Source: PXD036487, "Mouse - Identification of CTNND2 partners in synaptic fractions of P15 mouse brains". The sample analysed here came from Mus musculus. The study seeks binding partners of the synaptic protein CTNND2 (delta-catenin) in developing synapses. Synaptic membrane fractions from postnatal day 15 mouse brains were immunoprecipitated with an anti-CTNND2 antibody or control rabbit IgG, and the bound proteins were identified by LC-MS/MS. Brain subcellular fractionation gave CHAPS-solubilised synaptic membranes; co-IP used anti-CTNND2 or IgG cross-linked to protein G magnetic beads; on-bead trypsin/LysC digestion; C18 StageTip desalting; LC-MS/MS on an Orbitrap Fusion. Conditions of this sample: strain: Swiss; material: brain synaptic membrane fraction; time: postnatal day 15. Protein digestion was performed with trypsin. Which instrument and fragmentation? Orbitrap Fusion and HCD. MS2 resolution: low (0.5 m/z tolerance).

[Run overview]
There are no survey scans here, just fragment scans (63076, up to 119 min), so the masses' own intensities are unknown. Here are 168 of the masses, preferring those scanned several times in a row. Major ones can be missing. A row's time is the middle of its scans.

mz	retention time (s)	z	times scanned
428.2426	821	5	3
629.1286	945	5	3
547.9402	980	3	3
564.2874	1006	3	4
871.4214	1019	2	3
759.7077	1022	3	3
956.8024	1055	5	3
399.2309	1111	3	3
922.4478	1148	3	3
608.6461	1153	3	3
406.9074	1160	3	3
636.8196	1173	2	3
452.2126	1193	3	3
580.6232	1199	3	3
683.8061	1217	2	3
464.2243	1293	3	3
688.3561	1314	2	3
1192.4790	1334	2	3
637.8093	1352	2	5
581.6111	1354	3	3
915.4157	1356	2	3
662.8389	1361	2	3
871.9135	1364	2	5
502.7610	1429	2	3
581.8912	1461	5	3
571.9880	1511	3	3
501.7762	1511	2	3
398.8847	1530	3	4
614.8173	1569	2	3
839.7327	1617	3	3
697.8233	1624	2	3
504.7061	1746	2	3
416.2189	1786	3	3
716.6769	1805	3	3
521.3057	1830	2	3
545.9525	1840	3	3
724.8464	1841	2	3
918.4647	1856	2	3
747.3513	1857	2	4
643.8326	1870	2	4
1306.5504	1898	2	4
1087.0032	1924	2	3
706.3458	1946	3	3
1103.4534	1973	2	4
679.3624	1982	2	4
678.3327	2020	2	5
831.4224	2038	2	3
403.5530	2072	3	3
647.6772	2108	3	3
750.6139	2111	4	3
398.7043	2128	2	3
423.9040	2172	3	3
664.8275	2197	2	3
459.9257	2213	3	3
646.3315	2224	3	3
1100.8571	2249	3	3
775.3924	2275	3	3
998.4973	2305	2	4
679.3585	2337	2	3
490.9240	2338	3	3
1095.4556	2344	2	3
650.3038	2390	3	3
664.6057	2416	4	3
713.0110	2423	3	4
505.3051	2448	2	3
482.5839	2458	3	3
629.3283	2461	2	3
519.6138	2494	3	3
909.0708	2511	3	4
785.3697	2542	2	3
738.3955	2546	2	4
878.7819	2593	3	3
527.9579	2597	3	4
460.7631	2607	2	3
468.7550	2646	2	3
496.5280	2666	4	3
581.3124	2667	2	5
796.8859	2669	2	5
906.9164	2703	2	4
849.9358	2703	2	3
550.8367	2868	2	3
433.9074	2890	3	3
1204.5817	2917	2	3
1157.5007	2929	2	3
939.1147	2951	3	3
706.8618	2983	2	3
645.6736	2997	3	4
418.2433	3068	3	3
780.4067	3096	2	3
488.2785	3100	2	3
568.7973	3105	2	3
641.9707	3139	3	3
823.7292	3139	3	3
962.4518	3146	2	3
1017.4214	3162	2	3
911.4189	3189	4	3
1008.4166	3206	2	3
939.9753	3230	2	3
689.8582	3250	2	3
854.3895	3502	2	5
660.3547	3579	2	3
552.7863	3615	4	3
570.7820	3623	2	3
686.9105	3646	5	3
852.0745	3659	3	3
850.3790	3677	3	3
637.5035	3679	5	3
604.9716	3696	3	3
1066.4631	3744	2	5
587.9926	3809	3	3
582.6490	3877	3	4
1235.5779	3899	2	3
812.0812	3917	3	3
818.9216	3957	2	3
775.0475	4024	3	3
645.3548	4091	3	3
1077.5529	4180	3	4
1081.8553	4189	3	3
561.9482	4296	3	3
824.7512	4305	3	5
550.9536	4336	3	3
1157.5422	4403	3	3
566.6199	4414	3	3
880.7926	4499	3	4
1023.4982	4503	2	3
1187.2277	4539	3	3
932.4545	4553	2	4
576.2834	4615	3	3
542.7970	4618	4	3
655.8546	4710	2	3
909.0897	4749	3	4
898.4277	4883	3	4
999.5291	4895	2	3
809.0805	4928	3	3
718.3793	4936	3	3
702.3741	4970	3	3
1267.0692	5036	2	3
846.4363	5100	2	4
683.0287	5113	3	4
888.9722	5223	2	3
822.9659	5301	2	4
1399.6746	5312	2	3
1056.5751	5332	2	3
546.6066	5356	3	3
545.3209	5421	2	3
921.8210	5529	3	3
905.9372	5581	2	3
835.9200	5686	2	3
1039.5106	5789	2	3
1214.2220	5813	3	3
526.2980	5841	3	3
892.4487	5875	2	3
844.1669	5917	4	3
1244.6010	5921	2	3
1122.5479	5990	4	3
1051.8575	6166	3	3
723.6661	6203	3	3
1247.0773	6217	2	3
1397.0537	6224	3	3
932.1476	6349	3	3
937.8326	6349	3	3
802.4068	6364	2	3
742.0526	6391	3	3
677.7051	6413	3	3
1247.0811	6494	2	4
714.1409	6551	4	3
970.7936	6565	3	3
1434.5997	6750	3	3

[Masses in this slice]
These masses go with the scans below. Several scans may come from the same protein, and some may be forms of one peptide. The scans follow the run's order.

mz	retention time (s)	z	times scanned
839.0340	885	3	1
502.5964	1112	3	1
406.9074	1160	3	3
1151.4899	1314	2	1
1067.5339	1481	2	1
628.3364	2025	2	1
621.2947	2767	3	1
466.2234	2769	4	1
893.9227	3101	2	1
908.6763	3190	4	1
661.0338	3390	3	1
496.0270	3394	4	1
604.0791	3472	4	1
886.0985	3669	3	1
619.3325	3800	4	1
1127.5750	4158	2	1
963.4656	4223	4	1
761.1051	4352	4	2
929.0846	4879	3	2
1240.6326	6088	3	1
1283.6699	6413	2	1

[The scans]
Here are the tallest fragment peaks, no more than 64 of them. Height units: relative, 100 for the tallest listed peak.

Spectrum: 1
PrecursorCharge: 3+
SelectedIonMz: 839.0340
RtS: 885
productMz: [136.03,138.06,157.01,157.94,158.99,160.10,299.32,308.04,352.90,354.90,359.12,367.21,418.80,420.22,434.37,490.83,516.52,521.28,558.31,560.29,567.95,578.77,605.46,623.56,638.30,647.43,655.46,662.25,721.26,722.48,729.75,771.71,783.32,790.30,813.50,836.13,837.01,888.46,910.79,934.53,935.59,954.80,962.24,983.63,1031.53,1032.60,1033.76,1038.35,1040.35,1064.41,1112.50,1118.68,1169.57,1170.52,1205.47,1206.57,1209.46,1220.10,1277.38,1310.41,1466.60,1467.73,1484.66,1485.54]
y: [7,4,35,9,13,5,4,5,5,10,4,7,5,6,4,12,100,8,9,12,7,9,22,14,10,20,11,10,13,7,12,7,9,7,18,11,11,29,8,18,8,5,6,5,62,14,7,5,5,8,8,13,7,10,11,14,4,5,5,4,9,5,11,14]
Explained peaks: 420.22 [y4] | 521.28 [y5] | 934.53 [y9] | 1031.53 [y10] | 516.52 [y10 2+] | 1118.68 [y11] | 1205.47 [y12] | 558.31 [b5] | 721.26 [b6] | 836.13 [b7] | 418.80 [b7 2+] | 490.83 [b9 2+] | 1209.46 [b11] | 605.46 [b11 2+] | 1310.41 [b12] | 1484.66 [b14] | 157.01 [y1-H2O] | 962.24 [b9-H2O] | 1466.60 [b14-H2O] | 136.03 [Y immonium] | 935.59 [y9 M+1] | 1032.60 [y10 M+1] | 1467.73 [b14-H2O M+1]
Call: GRSQEYDSGNDTSSPPSTQTSSAR (prob. 0.99)

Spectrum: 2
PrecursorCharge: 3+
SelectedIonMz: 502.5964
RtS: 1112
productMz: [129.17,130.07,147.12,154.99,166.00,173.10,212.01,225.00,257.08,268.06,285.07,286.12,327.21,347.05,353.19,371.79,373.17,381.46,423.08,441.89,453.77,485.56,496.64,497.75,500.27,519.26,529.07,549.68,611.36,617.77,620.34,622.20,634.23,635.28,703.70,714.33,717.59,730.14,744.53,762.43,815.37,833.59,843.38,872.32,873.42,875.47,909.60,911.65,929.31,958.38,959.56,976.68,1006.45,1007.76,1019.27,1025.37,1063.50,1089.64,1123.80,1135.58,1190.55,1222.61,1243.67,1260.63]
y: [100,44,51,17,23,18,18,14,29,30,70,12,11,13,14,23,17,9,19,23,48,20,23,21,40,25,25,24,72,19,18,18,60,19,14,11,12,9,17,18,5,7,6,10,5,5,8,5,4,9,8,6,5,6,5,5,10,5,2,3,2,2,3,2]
Explained peaks: 147.12 [y1] | 347.05 [y3] | 519.26 [y5] | 634.23 [y6] | 762.43 [y7] | 909.60 [y8] | 1006.45 [y9] | 1063.50 [y10] | 611.36 [y12 2+] | 453.77 [y13 3+] | 285.07 [b2] | 500.27 [b5] | 872.32 [b8] | 1260.63 [b12] | 129.17 [y1-H2O] | 1243.67 [b12-NH3] | 257.08 [a2] | 622.20 [b12-NH3 2+ or b12-H2O 2+] | 496.64 [precursor-H2O 3+] | 635.28 [y6 M+1] | 873.42 [b8 M+1]
Call: FHSAGPFKDTATVK (prob. 0.99)

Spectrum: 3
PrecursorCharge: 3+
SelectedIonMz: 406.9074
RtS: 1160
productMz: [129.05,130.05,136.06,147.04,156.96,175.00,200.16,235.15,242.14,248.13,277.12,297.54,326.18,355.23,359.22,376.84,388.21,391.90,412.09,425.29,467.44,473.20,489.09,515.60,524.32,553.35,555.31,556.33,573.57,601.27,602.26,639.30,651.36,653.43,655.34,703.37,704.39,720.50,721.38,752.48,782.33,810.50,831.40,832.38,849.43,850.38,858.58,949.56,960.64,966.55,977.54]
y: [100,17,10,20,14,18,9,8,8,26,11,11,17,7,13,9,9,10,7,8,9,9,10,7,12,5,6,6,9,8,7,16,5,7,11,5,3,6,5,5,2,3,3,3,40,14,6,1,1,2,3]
Explained peaks: 147.04 [y1] | 248.13 [y2] | 524.32 [y4] | 639.30 [y5] | 752.48 [y6] | 376.84 [y6 2+] | 849.43 [y7] | 425.29 [y7 2+] | 977.54 [y8] | 489.09 [y8 2+] | 553.35 [y9 2+] | 242.14 [b2] | 467.44 [b4] | 129.05 [y1-H2O] | 359.22 [y3-H2O] | 831.40 [y7-H2O] | 850.38 [y7 M+1]
Call: LKKPLDFETK (prob. 0.99)

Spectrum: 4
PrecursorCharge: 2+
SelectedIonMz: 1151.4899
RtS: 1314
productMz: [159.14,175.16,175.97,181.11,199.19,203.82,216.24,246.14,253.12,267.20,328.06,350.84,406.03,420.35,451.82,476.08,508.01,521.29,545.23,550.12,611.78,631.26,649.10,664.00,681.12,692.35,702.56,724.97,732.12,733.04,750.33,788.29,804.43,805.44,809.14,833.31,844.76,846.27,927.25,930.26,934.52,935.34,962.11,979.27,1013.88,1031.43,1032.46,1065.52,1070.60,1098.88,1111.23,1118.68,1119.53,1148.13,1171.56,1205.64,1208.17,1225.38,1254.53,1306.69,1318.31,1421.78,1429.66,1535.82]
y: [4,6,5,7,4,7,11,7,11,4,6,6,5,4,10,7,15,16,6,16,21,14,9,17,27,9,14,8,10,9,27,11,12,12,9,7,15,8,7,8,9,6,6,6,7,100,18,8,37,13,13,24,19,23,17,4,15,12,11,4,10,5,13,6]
Compared with scan 1, the neutral mass is about 213.11 Da lighter. Shared peaks include that scan's y4, y5, y9, y10, y11 and y12. Shifted by that mass: scan 1's b6 to 508.01 (b4 here).
Explained peaks: 175.16 [y1] | 246.14 [y2] | 420.35 [y4] | 521.29 [y5] | 649.10 [y6] | 750.33 [y7] | 934.52 [y9] | 1031.43 [y10] | 1118.68 [y11] | 1205.64 [y12] | 1306.69 [y13] | 1421.78 [y14] | 1535.82 [y15] | 216.24 [b2] | 508.01 [b4] | 631.26 [y6-H2O] | 199.19 [b2-NH3] | 328.06 [b3-NH3] | 692.35 [b6-H2O] | 979.27 [b9-NH3] | 1254.53 [b12-NH3] | 935.34 [y9 M+1] | 1032.46 [y10 M+1] | 1119.53 [y11 M+1]
Call: SQEYDSGNDTSSPPSTQTSSAR (prob. 0.99)

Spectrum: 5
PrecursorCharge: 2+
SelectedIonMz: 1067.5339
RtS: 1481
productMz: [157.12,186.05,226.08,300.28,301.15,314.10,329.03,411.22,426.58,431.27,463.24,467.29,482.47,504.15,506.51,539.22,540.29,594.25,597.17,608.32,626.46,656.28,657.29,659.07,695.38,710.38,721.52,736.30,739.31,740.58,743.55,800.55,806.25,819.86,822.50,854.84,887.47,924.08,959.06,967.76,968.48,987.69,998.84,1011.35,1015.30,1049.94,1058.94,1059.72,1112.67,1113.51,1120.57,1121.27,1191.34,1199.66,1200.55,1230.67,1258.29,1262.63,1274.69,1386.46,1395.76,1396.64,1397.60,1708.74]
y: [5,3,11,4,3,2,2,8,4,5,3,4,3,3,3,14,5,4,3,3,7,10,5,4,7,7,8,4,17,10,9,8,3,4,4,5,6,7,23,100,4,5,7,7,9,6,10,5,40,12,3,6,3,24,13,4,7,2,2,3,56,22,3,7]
Explained peaks: 431.27 [y3] | 656.28 [y5] | 743.55 [y6] | 800.55 [y7] | 887.47 [y8] | 1015.30 [y9] | 1112.67 [y10] | 1199.66 [y11] | 1395.76 [y13] | 967.76 [y18 2+] | 1011.35 [y19 2+] | 739.31 [b7] | 157.12 [y1-H2O] | 594.25 [b6-NH3] | 721.52 [b7-H2O] | 1230.67 [b12-NH3] | 1058.94 [precursor-H2O 2+] | 657.29 [y5 M+1] | 1113.51 [y10 M+1] | 1200.55 [y11 M+1] | 1396.64 [y13 M+1]
Call: LSPQGQQPVSPQSGSPQQQR (prob. 0.99)

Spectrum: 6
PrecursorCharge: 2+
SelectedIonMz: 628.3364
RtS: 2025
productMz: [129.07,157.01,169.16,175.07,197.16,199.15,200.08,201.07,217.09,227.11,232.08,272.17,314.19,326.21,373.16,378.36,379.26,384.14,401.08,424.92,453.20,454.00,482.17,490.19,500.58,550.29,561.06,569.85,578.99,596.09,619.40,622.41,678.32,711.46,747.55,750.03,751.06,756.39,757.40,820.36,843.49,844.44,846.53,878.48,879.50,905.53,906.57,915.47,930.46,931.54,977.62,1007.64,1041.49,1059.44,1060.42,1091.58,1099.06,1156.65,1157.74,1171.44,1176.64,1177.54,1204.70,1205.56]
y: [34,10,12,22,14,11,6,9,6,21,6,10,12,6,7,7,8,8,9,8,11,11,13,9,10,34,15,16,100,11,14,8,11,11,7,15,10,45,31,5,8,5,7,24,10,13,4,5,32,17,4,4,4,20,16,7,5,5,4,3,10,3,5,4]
Explained peaks: 175.07 [y1] | 232.08 [y2] | 756.39 [y8] | 843.49 [y9] | 930.46 [y10] | 1059.44 [y11] | 1156.65 [y12] | 578.99 [y12 2+] | 197.16 [b2] | 326.21 [b3] | 157.01 [y1-H2O] | 1041.49 [y11-H2O] | 569.85 [y12-H2O 2+] | 482.17 [b5-H2O] | 678.32 [b7-H2O] | 169.16 [a2] | 619.40 [precursor-H2O 2+] | 844.44 [y9 M+1] | 931.54 [y10 M+1] | 1060.42 [y11 M+1] | 1157.74 [y12 M+1]
Call: VPESSPVGSAIGR (prob. 0.99)

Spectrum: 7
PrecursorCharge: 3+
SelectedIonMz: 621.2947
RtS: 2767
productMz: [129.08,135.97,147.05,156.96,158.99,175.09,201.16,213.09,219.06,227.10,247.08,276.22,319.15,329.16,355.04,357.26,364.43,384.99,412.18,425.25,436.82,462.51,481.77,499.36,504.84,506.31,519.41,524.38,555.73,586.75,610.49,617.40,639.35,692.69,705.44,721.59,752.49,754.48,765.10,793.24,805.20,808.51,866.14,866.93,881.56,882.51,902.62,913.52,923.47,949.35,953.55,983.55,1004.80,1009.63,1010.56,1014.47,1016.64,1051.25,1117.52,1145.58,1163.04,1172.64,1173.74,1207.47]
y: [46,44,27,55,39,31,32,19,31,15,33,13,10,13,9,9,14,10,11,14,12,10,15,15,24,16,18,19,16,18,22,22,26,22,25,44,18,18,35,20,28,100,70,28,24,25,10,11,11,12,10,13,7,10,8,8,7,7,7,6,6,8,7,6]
Explained peaks: 175.09 [y1] | 425.25 [y3] | 213.09 [y3 2+] | 524.38 [y4] | 639.35 [y5] | 752.49 [y6] | 881.56 [y7] | 1009.63 [y8] | 1172.64 [y9] | 586.75 [y9 2+] | 692.69 [y11 2+] | 462.51 [y11 3+] | 721.59 [y12 2+] | 765.10 [y13 2+] | 808.51 [y14 2+] | 866.14 [y15 2+] | 247.08 [b2] | 555.73 [b10 2+] | 156.96 [y1-H2O] | 506.31 [y4-H2O] | 219.06 [a2] | 135.97 [Y immonium] | 1010.56 [y8 M+1] | 1173.74 [y9 M+1]
Call: MDSSGPDYKELDVHLR (prob. 0.99)

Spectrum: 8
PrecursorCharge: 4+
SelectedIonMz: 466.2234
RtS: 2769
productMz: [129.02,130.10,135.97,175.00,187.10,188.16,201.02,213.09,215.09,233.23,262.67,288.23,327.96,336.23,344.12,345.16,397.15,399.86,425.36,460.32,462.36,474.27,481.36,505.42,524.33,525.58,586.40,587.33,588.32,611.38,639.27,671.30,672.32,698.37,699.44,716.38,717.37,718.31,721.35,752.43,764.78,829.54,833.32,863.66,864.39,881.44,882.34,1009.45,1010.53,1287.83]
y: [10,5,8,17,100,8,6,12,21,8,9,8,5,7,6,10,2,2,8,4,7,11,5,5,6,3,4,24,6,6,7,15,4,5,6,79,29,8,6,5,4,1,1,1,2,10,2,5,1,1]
The same neutral mass as scan 7, in a different charge state and at about the same time. Recurring here: that scan's y3 2+, y4, y5, y6, y7, y8, y12 2+ and y13 2+.
Explained peaks: 175.00 [y1] | 288.23 [y2] | 425.36 [y3] | 213.09 [y3 2+] | 524.33 [y4] | 262.67 [y4 2+] | 639.27 [y5] | 752.43 [y6] | 881.44 [y7] | 1009.45 [y8] | 505.42 [y8 2+] | 721.35 [y12 2+] | 481.36 [y12 3+] | 764.78 [y13 2+] | 135.97 [Y immonium] | 882.34 [y7 M+1] | 1010.53 [y8 M+1]
Call: MDSSGPDYKELDVHLR (prob. 0.99)

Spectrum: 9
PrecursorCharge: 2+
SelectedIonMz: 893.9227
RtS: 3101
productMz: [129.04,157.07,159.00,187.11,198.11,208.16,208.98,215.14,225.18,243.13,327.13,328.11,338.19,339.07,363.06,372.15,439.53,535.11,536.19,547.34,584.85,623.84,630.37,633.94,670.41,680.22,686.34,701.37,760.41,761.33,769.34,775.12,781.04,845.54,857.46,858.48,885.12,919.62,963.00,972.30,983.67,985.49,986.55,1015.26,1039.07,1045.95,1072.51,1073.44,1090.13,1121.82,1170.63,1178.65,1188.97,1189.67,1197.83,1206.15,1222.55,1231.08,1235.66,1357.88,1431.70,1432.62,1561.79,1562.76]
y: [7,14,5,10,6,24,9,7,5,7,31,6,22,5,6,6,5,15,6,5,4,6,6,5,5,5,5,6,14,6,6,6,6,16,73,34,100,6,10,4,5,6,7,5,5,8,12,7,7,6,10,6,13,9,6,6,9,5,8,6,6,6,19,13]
Explained peaks: 338.19 [y2] | 760.41 [y6] | 857.46 [y7] | 985.49 [y8] | 1072.51 [y9] | 1235.66 [y10] | 1561.79 [y14] | 157.07 [y1-H2O] | 208.16 [b2-H2O] | 363.06 [b4-NH3] | 535.11 [b6-NH3] | 1431.70 [b14-H2O] | 1432.62 [b14-NH3] | 198.11 [a2] | 885.12 [precursor-H2O 2+] | 536.19 [b6-NH3 M+1] | 761.33 [y6 M+1] | 858.48 [y7 M+1] | 1073.44 [y9 M+1] | 1562.76 [y14 M+1]
Call: QPPGGDYSQPPPLDYR (prob. 0.90)

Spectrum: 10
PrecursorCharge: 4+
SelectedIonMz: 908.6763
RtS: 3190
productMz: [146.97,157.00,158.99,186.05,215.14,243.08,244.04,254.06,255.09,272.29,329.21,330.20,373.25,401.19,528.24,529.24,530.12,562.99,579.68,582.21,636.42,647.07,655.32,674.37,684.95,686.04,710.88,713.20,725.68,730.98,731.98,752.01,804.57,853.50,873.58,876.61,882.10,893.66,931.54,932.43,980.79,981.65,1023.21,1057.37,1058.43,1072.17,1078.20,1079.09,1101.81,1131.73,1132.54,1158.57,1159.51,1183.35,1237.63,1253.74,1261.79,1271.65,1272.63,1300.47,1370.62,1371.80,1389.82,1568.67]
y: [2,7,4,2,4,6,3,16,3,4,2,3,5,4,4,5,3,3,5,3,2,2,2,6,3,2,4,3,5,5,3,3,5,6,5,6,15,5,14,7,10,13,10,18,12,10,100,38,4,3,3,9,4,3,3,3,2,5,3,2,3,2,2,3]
Explained peaks: 528.24 [y4] | 1057.37 [y9] | 529.24 [y9 2+] | 1158.57 [y10] | 1271.65 [y11] | 636.42 [y11 2+] | 1370.62 [y12] | 1078.20 [y29 3+] | 158.99 [b2] | 272.29 [b3] | 401.19 [b4] | 853.50 [b8] | 1131.73 [b21 2+] | 1237.63 [b23 2+] | 1253.74 [y11-H2O] | 1072.17 [y29-H2O 3+] | 254.06 [b3-H2O] | 1058.43 [y9 M+1] | 1159.51 [y10 M+1] | 1272.63 [y11 M+1] | 1371.80 [y12 M+1]
Call: ASIEPPEEEEEERPVVNGNGVVITPESSEHEDK (prob. 0.90)

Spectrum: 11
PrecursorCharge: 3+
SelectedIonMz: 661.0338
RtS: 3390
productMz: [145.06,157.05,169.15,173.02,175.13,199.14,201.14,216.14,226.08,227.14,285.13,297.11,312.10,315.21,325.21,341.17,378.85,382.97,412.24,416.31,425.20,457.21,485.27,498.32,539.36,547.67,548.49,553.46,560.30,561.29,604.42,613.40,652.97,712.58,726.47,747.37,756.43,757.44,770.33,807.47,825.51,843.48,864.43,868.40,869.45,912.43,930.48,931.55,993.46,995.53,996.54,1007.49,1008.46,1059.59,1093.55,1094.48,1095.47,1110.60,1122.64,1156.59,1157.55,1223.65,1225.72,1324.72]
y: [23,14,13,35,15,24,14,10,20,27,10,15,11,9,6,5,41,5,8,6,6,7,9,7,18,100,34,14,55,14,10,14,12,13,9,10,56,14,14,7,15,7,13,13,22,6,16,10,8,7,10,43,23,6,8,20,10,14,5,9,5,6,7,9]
Compared with scan 6, this peptide measures about 725.42 Da heavier. The peaks in common include scan 6's y1, y8, y9, y10, y11 and y12.
Explained peaks: 175.13 [y1] | 416.31 [y4] | 560.30 [y6] | 756.43 [y8] | 378.85 [y8 2+] | 843.48 [y9] | 930.48 [y10] | 1059.59 [y11] | 1156.59 [y12] | 201.14 [b2] | 485.27 [b4] | 726.47 [b6] | 825.51 [b7] | 1225.72 [b11] | 613.40 [b11 2+] | 157.05 [y1-H2O] | 912.43 [y10-H2O] | 807.47 [b7-H2O] | 604.42 [b11-H2O 2+] | 652.97 [b12-H2O 2+] | 173.02 [a2 or y3 2+] | 561.29 [y6 M+1] | 757.44 [y8 M+1] | 931.55 [y10 M+1] | 1157.55 [y12 M+1]
Call: SIFHLKVPESSPVGSAIGR (prob. 0.99)

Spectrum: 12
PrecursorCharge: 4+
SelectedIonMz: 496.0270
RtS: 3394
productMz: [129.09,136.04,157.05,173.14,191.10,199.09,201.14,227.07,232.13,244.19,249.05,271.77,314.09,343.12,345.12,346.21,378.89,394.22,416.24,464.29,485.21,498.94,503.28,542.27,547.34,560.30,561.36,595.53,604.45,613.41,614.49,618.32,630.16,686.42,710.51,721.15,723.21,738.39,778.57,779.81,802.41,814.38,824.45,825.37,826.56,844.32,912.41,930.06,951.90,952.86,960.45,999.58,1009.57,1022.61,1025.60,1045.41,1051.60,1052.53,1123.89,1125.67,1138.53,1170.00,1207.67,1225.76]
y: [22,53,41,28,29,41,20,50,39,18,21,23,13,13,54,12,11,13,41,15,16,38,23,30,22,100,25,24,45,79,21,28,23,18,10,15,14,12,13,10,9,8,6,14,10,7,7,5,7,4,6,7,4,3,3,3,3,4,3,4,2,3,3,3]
Same neutral mass as scan 11, in a different charge state and at about the same time. Shared peaks include scan 11's b2, b4, b11, b11 2+, y4, y6 and y8 2+.
Explained peaks: 232.13 [y2] | 345.12 [y3] | 416.24 [y4] | 503.28 [y5] | 560.30 [y6] | 378.89 [y8 2+] | 201.14 [b2] | 485.21 [b4] | 1051.60 [b9] | 1225.76 [b11] | 613.41 [b11 2+] | 157.05 [y1-H2O] | 542.27 [y6-H2O] | 738.39 [y8-H2O] | 912.41 [y10-H2O] | 1207.67 [b11-H2O] | 604.45 [b11-H2O 2+] | 173.14 [a2 or y3 2+] | 825.37 [b7 or y9-H2O] | 561.36 [y6 M+1]
Call: SIFHLKVPESSPVGSAIGR (prob. 0.99)

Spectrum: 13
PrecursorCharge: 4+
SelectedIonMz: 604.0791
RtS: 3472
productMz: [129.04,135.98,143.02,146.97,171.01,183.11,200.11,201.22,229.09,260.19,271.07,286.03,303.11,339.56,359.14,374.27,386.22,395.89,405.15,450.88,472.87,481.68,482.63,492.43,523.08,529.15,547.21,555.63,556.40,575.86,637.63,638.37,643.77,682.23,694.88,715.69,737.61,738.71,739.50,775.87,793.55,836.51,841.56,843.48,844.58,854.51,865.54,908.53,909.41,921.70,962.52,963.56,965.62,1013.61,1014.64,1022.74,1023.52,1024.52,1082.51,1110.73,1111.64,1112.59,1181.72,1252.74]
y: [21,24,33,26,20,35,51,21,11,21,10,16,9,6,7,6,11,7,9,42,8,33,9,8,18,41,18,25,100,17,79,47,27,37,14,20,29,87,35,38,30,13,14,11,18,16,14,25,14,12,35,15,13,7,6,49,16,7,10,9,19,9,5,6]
Explained peaks: 146.97 [y1] | 260.19 [y2] | 865.54 [y7] | 962.52 [y8] | 481.68 [y8 2+] | 715.69 [y12 2+] | 793.55 [y13 2+] | 908.53 [y15 2+] | 643.77 [y16 3+] | 1022.74 [y17 2+] | 682.23 [y17 3+] | 738.71 [y19 3+] | 200.11 [b2] | 271.07 [b3] | 129.04 [y1-H2O] | 1013.61 [y17-H2O 2+] | 183.11 [b2-NH3] | 963.56 [y8 M+1]
Call: AQAVDIETRKPLEPESEFIIK (prob. 0.99)

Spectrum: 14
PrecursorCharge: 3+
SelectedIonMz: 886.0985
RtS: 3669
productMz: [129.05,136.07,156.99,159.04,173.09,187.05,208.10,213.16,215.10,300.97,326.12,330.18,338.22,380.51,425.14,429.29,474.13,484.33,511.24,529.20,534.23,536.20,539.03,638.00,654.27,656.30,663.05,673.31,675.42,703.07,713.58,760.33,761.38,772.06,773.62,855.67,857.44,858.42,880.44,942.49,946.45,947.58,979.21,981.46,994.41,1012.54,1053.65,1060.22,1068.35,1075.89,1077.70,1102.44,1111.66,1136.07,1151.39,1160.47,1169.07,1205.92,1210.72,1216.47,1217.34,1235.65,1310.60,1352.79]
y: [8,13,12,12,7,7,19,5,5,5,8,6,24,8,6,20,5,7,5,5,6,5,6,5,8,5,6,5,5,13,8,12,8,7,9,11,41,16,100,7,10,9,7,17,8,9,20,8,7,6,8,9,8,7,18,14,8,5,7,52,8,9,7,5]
Against scan 9, the neutral mass is about 869.44 Da heavier. Shared peaks include that scan's y2, y6, y7 and y10.
Explained peaks: 338.22 [y2] | 760.33 [y6] | 857.44 [y7] | 429.29 [y7 2+] | 1235.65 [y10] | 1053.65 [y18 2+] | 1216.47 [y21 2+] | 1160.47 [b21 2+] | 156.99 [y1-H2O] | 208.10 [b2-H2O] | 534.23 [b5-NH3] | 981.46 [b8-NH3] | 1077.70 [b9-H2O] | 880.44 [precursor-H2O 3+] | 136.07 [Y immonium] | 858.42 [y7 M+1]
Call: QPPLDYRQPPGGDYSQPPPLDYR (prob. 0.90)

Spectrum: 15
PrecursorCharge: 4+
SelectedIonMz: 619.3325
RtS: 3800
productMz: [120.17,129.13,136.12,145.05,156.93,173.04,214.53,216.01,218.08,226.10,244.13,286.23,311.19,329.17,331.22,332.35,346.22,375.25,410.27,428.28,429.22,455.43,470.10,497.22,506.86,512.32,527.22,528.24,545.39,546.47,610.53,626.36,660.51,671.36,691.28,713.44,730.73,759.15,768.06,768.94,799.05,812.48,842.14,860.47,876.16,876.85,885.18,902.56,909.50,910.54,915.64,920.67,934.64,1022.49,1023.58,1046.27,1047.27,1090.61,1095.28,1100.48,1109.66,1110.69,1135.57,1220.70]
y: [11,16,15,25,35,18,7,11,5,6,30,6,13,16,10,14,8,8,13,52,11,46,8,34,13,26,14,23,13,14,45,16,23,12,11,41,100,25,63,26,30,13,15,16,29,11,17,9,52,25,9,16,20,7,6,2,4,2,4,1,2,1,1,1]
Explained peaks: 218.08 [y2] | 346.22 [y3] | 671.36 [y6] | 1090.61 [y9] | 610.53 [y10 2+] | 1046.27 [y17 2+] | 1095.28 [y18 2+] | 730.73 [y18 3+] | 768.06 [y19 3+] | 173.04 [b2] | 286.23 [b3] | 497.22 [b5] | 902.56 [b15 2+] | 129.13 [y1-H2O] | 329.17 [y3-NH3] | 1109.66 [b10-H2O] | 145.05 [a2] | 136.12 [Y immonium] | 1110.69 [b10-H2O M+1]
Call: TALPNMDREVKEQYQVLIQAK (prob. 0.99)

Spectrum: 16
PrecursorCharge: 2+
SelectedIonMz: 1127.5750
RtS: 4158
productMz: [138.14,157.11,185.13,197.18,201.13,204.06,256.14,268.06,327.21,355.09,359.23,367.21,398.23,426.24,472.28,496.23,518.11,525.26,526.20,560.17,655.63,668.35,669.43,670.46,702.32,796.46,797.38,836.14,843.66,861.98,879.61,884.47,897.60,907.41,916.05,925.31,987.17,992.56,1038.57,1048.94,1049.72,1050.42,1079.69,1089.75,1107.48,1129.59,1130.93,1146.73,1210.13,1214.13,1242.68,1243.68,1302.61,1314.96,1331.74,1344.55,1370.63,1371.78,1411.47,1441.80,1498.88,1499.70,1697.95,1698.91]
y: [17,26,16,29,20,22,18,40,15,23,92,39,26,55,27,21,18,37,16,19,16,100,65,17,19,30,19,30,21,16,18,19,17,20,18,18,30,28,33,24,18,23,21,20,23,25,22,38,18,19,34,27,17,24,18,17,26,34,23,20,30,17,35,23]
Explained peaks: 359.23 [y3] | 472.28 [y4] | 668.35 [y6] | 796.46 [y7] | 1242.68 [y11] | 1370.63 [y13] | 1441.80 [y14] | 1498.88 [y15] | 256.14 [b3] | 355.09 [b4] | 426.24 [b5] | 525.26 [b6] | 884.47 [b11] | 157.11 [y1-H2O] | 327.21 [a4] | 398.23 [a5] | 526.20 [b6 M+1] | 797.38 [y7 M+1] | 1243.68 [y11 M+1] | 1499.70 [y15 M+1]
Call: ASPVAVGSSGAGADPSFQPVLPSR (prob. 0.99)

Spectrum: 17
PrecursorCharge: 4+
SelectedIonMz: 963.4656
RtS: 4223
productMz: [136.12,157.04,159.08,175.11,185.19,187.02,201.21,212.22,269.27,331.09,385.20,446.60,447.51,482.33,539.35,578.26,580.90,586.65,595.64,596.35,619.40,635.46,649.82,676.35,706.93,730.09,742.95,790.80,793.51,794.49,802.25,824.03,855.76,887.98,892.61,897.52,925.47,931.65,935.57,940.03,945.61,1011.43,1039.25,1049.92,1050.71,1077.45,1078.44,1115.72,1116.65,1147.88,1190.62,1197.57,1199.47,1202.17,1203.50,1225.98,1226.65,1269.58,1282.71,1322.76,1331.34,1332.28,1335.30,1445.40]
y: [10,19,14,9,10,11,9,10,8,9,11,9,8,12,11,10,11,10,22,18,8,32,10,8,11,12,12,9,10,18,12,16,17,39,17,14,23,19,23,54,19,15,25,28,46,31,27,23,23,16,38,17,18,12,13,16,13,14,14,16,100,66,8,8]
Explained peaks: 175.11 [y1] | 1049.92 [y20 2+] | 1115.72 [y21 2+] | 1225.98 [y23 2+] | 1282.71 [y24 2+] | 855.76 [y24 3+] | 1331.34 [y25 2+] | 887.98 [y25 3+] | 793.51 [b7] | 482.33 [b9 2+] | 1077.45 [b10] | 539.35 [b10 2+] | 1190.62 [b11] | 730.09 [b14 2+] | 157.04 [y1-H2O] | 897.52 [y9-H2O] | 1269.58 [b12-H2O] | 892.61 [b8 or b24 3+] | 925.47 [b17 2+ or y26 3+] | 136.12 [Y immonium] | 1078.44 [b10 M+1]
Call: RLSDSSFVANLPNGYMPDLQRPESSSSSPASPATER (prob. 0.90)

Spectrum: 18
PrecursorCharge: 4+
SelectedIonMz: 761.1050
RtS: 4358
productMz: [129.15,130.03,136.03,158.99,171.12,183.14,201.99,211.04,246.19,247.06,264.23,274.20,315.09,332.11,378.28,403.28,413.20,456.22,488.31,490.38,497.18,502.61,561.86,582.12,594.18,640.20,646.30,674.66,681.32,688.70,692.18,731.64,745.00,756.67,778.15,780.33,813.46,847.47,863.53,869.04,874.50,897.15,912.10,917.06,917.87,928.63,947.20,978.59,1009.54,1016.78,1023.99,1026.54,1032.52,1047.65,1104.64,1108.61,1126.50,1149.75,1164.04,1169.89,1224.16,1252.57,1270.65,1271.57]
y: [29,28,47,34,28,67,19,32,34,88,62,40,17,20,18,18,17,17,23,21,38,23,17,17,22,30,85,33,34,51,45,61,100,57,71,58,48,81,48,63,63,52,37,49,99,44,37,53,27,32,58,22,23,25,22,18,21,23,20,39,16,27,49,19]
Explained peaks: 403.28 [y4] | 332.11 [y6 2+] | 778.15 [y7] | 978.59 [y9] | 1169.89 [y19 2+] | 780.33 [y19 3+] | 1270.65 [y21 2+] | 847.47 [y21 3+] | 1032.52 [b16 2+] | 129.15 [y1-H2O] | 1108.61 [y10-NH3] | 264.23 [a2] | 756.67 [precursor-H2O 4+] | 136.03 [Y immonium]
Call: QYPLSDYRQPQDFDYFTVDMEKGAK (prob. 0.90)

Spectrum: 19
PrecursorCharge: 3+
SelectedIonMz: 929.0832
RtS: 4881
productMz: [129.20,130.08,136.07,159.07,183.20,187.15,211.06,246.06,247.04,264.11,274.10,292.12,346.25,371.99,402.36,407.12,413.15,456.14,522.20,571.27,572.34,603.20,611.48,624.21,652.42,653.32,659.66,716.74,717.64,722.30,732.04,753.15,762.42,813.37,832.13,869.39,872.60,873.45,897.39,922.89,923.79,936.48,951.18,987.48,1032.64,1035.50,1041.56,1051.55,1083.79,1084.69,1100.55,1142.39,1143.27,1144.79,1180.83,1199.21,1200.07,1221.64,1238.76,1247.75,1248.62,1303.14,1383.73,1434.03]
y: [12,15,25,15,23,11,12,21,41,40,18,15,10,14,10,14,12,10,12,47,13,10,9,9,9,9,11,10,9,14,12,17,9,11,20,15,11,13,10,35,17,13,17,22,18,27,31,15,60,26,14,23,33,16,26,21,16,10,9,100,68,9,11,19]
Relative to scan 18, this peptide measures about 256.16 Da lighter. Shifted by that mass, divided by the ion's charge: that scan's y7 to 522.20 (y4 here), y9 to 722.30 (y6 here), y19 2+ to 1041.56 (y16 2+ here), y21 2+ to 1142.39 (y18 2+ here).
Explained peaks: 407.12 [y3] | 522.20 [y4] | 722.30 [y6] | 869.39 [y7] | 1041.56 [y16 2+] | 1142.39 [y18 2+] | 1199.21 [y19 2+] | 1247.75 [y20 2+] | 292.12 [b2] | 129.20 [y1-H2O] | 130.08 [y1-NH3] | 603.20 [y5-H2O] | 1238.76 [y20-H2O 2+] | 274.10 [b2-H2O] | 571.27 [b5-H2O] | 264.11 [a2] | 922.89 [precursor-H2O 3+] | 136.07 [Y immonium] | 572.34 [b5-H2O M+1]
Call: QYPLSDYRQPQDFDYFTVDMEK (prob. 0.90)

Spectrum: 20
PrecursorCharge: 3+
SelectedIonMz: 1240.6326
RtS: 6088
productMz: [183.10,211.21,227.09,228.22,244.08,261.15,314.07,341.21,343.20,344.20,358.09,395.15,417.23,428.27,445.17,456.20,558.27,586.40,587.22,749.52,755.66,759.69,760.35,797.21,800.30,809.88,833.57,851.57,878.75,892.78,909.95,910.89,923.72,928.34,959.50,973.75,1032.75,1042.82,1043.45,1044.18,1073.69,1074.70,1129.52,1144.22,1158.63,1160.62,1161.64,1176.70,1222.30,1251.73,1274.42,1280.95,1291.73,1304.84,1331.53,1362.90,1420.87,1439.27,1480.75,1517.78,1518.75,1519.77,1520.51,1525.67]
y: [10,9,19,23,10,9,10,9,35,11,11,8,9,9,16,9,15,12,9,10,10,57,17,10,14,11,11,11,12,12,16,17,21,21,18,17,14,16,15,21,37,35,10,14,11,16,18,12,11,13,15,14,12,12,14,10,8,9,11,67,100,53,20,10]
Explained peaks: 586.40 [y5] | 749.52 [y6] | 1073.69 [y10] | 1160.62 [y11] | 1291.73 [y12] | 1420.87 [y13] | 1517.78 [y14] | 759.69 [y14 2+] | 343.20 [b3] | 456.20 [b4] | 928.34 [b8] | 923.72 [b16 2+] | 959.50 [y9-NH3] | 211.21 [b2-NH3] | 428.27 [a4] | 228.22 [b2 or y2-H2O]
Call: VQDINDNEPKFLDGPYVASVPEMSPVGAYVLQVK isolated at M+1 (prob. 0.85)

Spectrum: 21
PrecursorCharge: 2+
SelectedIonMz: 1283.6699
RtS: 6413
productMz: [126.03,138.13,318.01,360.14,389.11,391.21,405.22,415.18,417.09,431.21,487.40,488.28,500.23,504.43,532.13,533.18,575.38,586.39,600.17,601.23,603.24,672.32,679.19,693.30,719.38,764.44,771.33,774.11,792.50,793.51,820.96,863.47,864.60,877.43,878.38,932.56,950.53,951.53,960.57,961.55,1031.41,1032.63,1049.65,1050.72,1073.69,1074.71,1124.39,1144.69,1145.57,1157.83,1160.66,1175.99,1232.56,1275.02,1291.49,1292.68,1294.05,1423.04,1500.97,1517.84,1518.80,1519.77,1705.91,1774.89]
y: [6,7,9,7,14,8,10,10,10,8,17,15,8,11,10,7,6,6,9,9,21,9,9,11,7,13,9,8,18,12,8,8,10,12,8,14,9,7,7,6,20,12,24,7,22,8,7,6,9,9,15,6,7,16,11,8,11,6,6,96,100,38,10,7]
Explained peaks: 487.40 [y4] | 586.39 [y5] | 877.43 [y8] | 1073.69 [y10] | 1160.66 [y11] | 1517.84 [y14] | 1774.89 [y17] | 693.30 [b6] | 792.50 [b7] | 863.47 [b8] | 950.53 [b9] | 1049.65 [b10] | 1500.97 [y14-NH3] | 1144.69 [y22-H2O 2+] | 415.18 [b4-H2O] | 932.56 [b9-H2O] | 1031.41 [b10-H2O] | 405.22 [a4] | 764.44 [a7] | 1275.02 [precursor-H2O 2+] | 878.38 [y8 M+1] | 1050.72 [b10 M+1] | 1074.71 [y10 M+1] | 1518.80 [y14 M+1]
Call: FLDGPYVASVPEMSPVGAYVLQVK (prob. 0.99)

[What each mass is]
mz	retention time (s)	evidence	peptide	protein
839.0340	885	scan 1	GRSQEYDSGNDTSSPPSTQTSSAR	Srrm4
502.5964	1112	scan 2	FHSAGPFKDTATVK	Cdh12
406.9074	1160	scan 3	LKKPLDFETK	Cdh12
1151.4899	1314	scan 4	SQEYDSGNDTSSPPSTQTSSAR	Srrm4
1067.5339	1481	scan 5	LSPQGQQPVSPQSGSPQQQR	Syn3
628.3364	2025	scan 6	VPESSPVGSAIGR	Cdh12
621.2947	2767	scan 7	MDSSGPDYKELDVHLR	Magi2
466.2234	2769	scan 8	MDSSGPDYKELDVHLR	Magi2
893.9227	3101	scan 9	QPPGGDYSQPPPLDYR	Magi2
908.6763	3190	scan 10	ASIEPPEEEEEERPVVNGNGVVITPESSEHEDK	Magi2
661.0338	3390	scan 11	SIFHLKVPESSPVGSAIGR	Cdh12
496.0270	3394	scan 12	SIFHLKVPESSPVGSAIGR	Cdh12
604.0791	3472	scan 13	AQAVDIETRKPLEPESEFIIK	Cdh12
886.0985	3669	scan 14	QPPLDYRQPPGGDYSQPPPLDYR	Magi2
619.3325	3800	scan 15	TALPNMDREVKEQYQVLIQAK	Cdh12
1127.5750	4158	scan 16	ASPVAVGSSGAGADPSFQPVLPSR	Ahdc1
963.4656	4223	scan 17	RLSDSSFVANLPNGYMPDLQRPESSSSSPASPATER	Syn3
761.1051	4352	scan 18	QYPLSDYRQPQDFDYFTVDMEKGAK	Magi2
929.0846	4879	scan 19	QYPLSDYRQPQDFDYFTVDMEK	Magi2
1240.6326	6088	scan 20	VQDINDNEPKFLDGPYVASVPEMSPVGAYVLQVK isolated at M+1	Cdh12
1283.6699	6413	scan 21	FLDGPYVASVPEMSPVGAYVLQVK	Cdh12

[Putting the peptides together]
- Scans 1 and 4: 2 peptides of Serine/arginine repetitive matrix protein 4 (Srrm4, Q8BKA3). These scans cover residues 278-301 of its 608 residues.
- Scans 2, 3, 6, 11, 12, 13, 15, 20 and 21: 8 peptides of Cadherin-12 (Cdh12, Q5RJH3). These scans cover residues 129-183, 220-240, 272-290, 332-341 and 359-372 of its 794 residues.
- Scans 5 and 17: 2 peptides of Synapsin-3 (Syn3, Q8JZP2). These scans cover residues 7-42 and 460-479 of its 579 residues.
- Scans 7, 8, 9, 10, 14, 18 and 19: 6 peptides of Membrane-associated guanylate kinase, WW and PDZ domain-containing protein 2 (Magi2, Q9WVQ1). These scans cover residues 226-258, 766-781, 1093-1115 and 1123-1147 of its 1275 residues.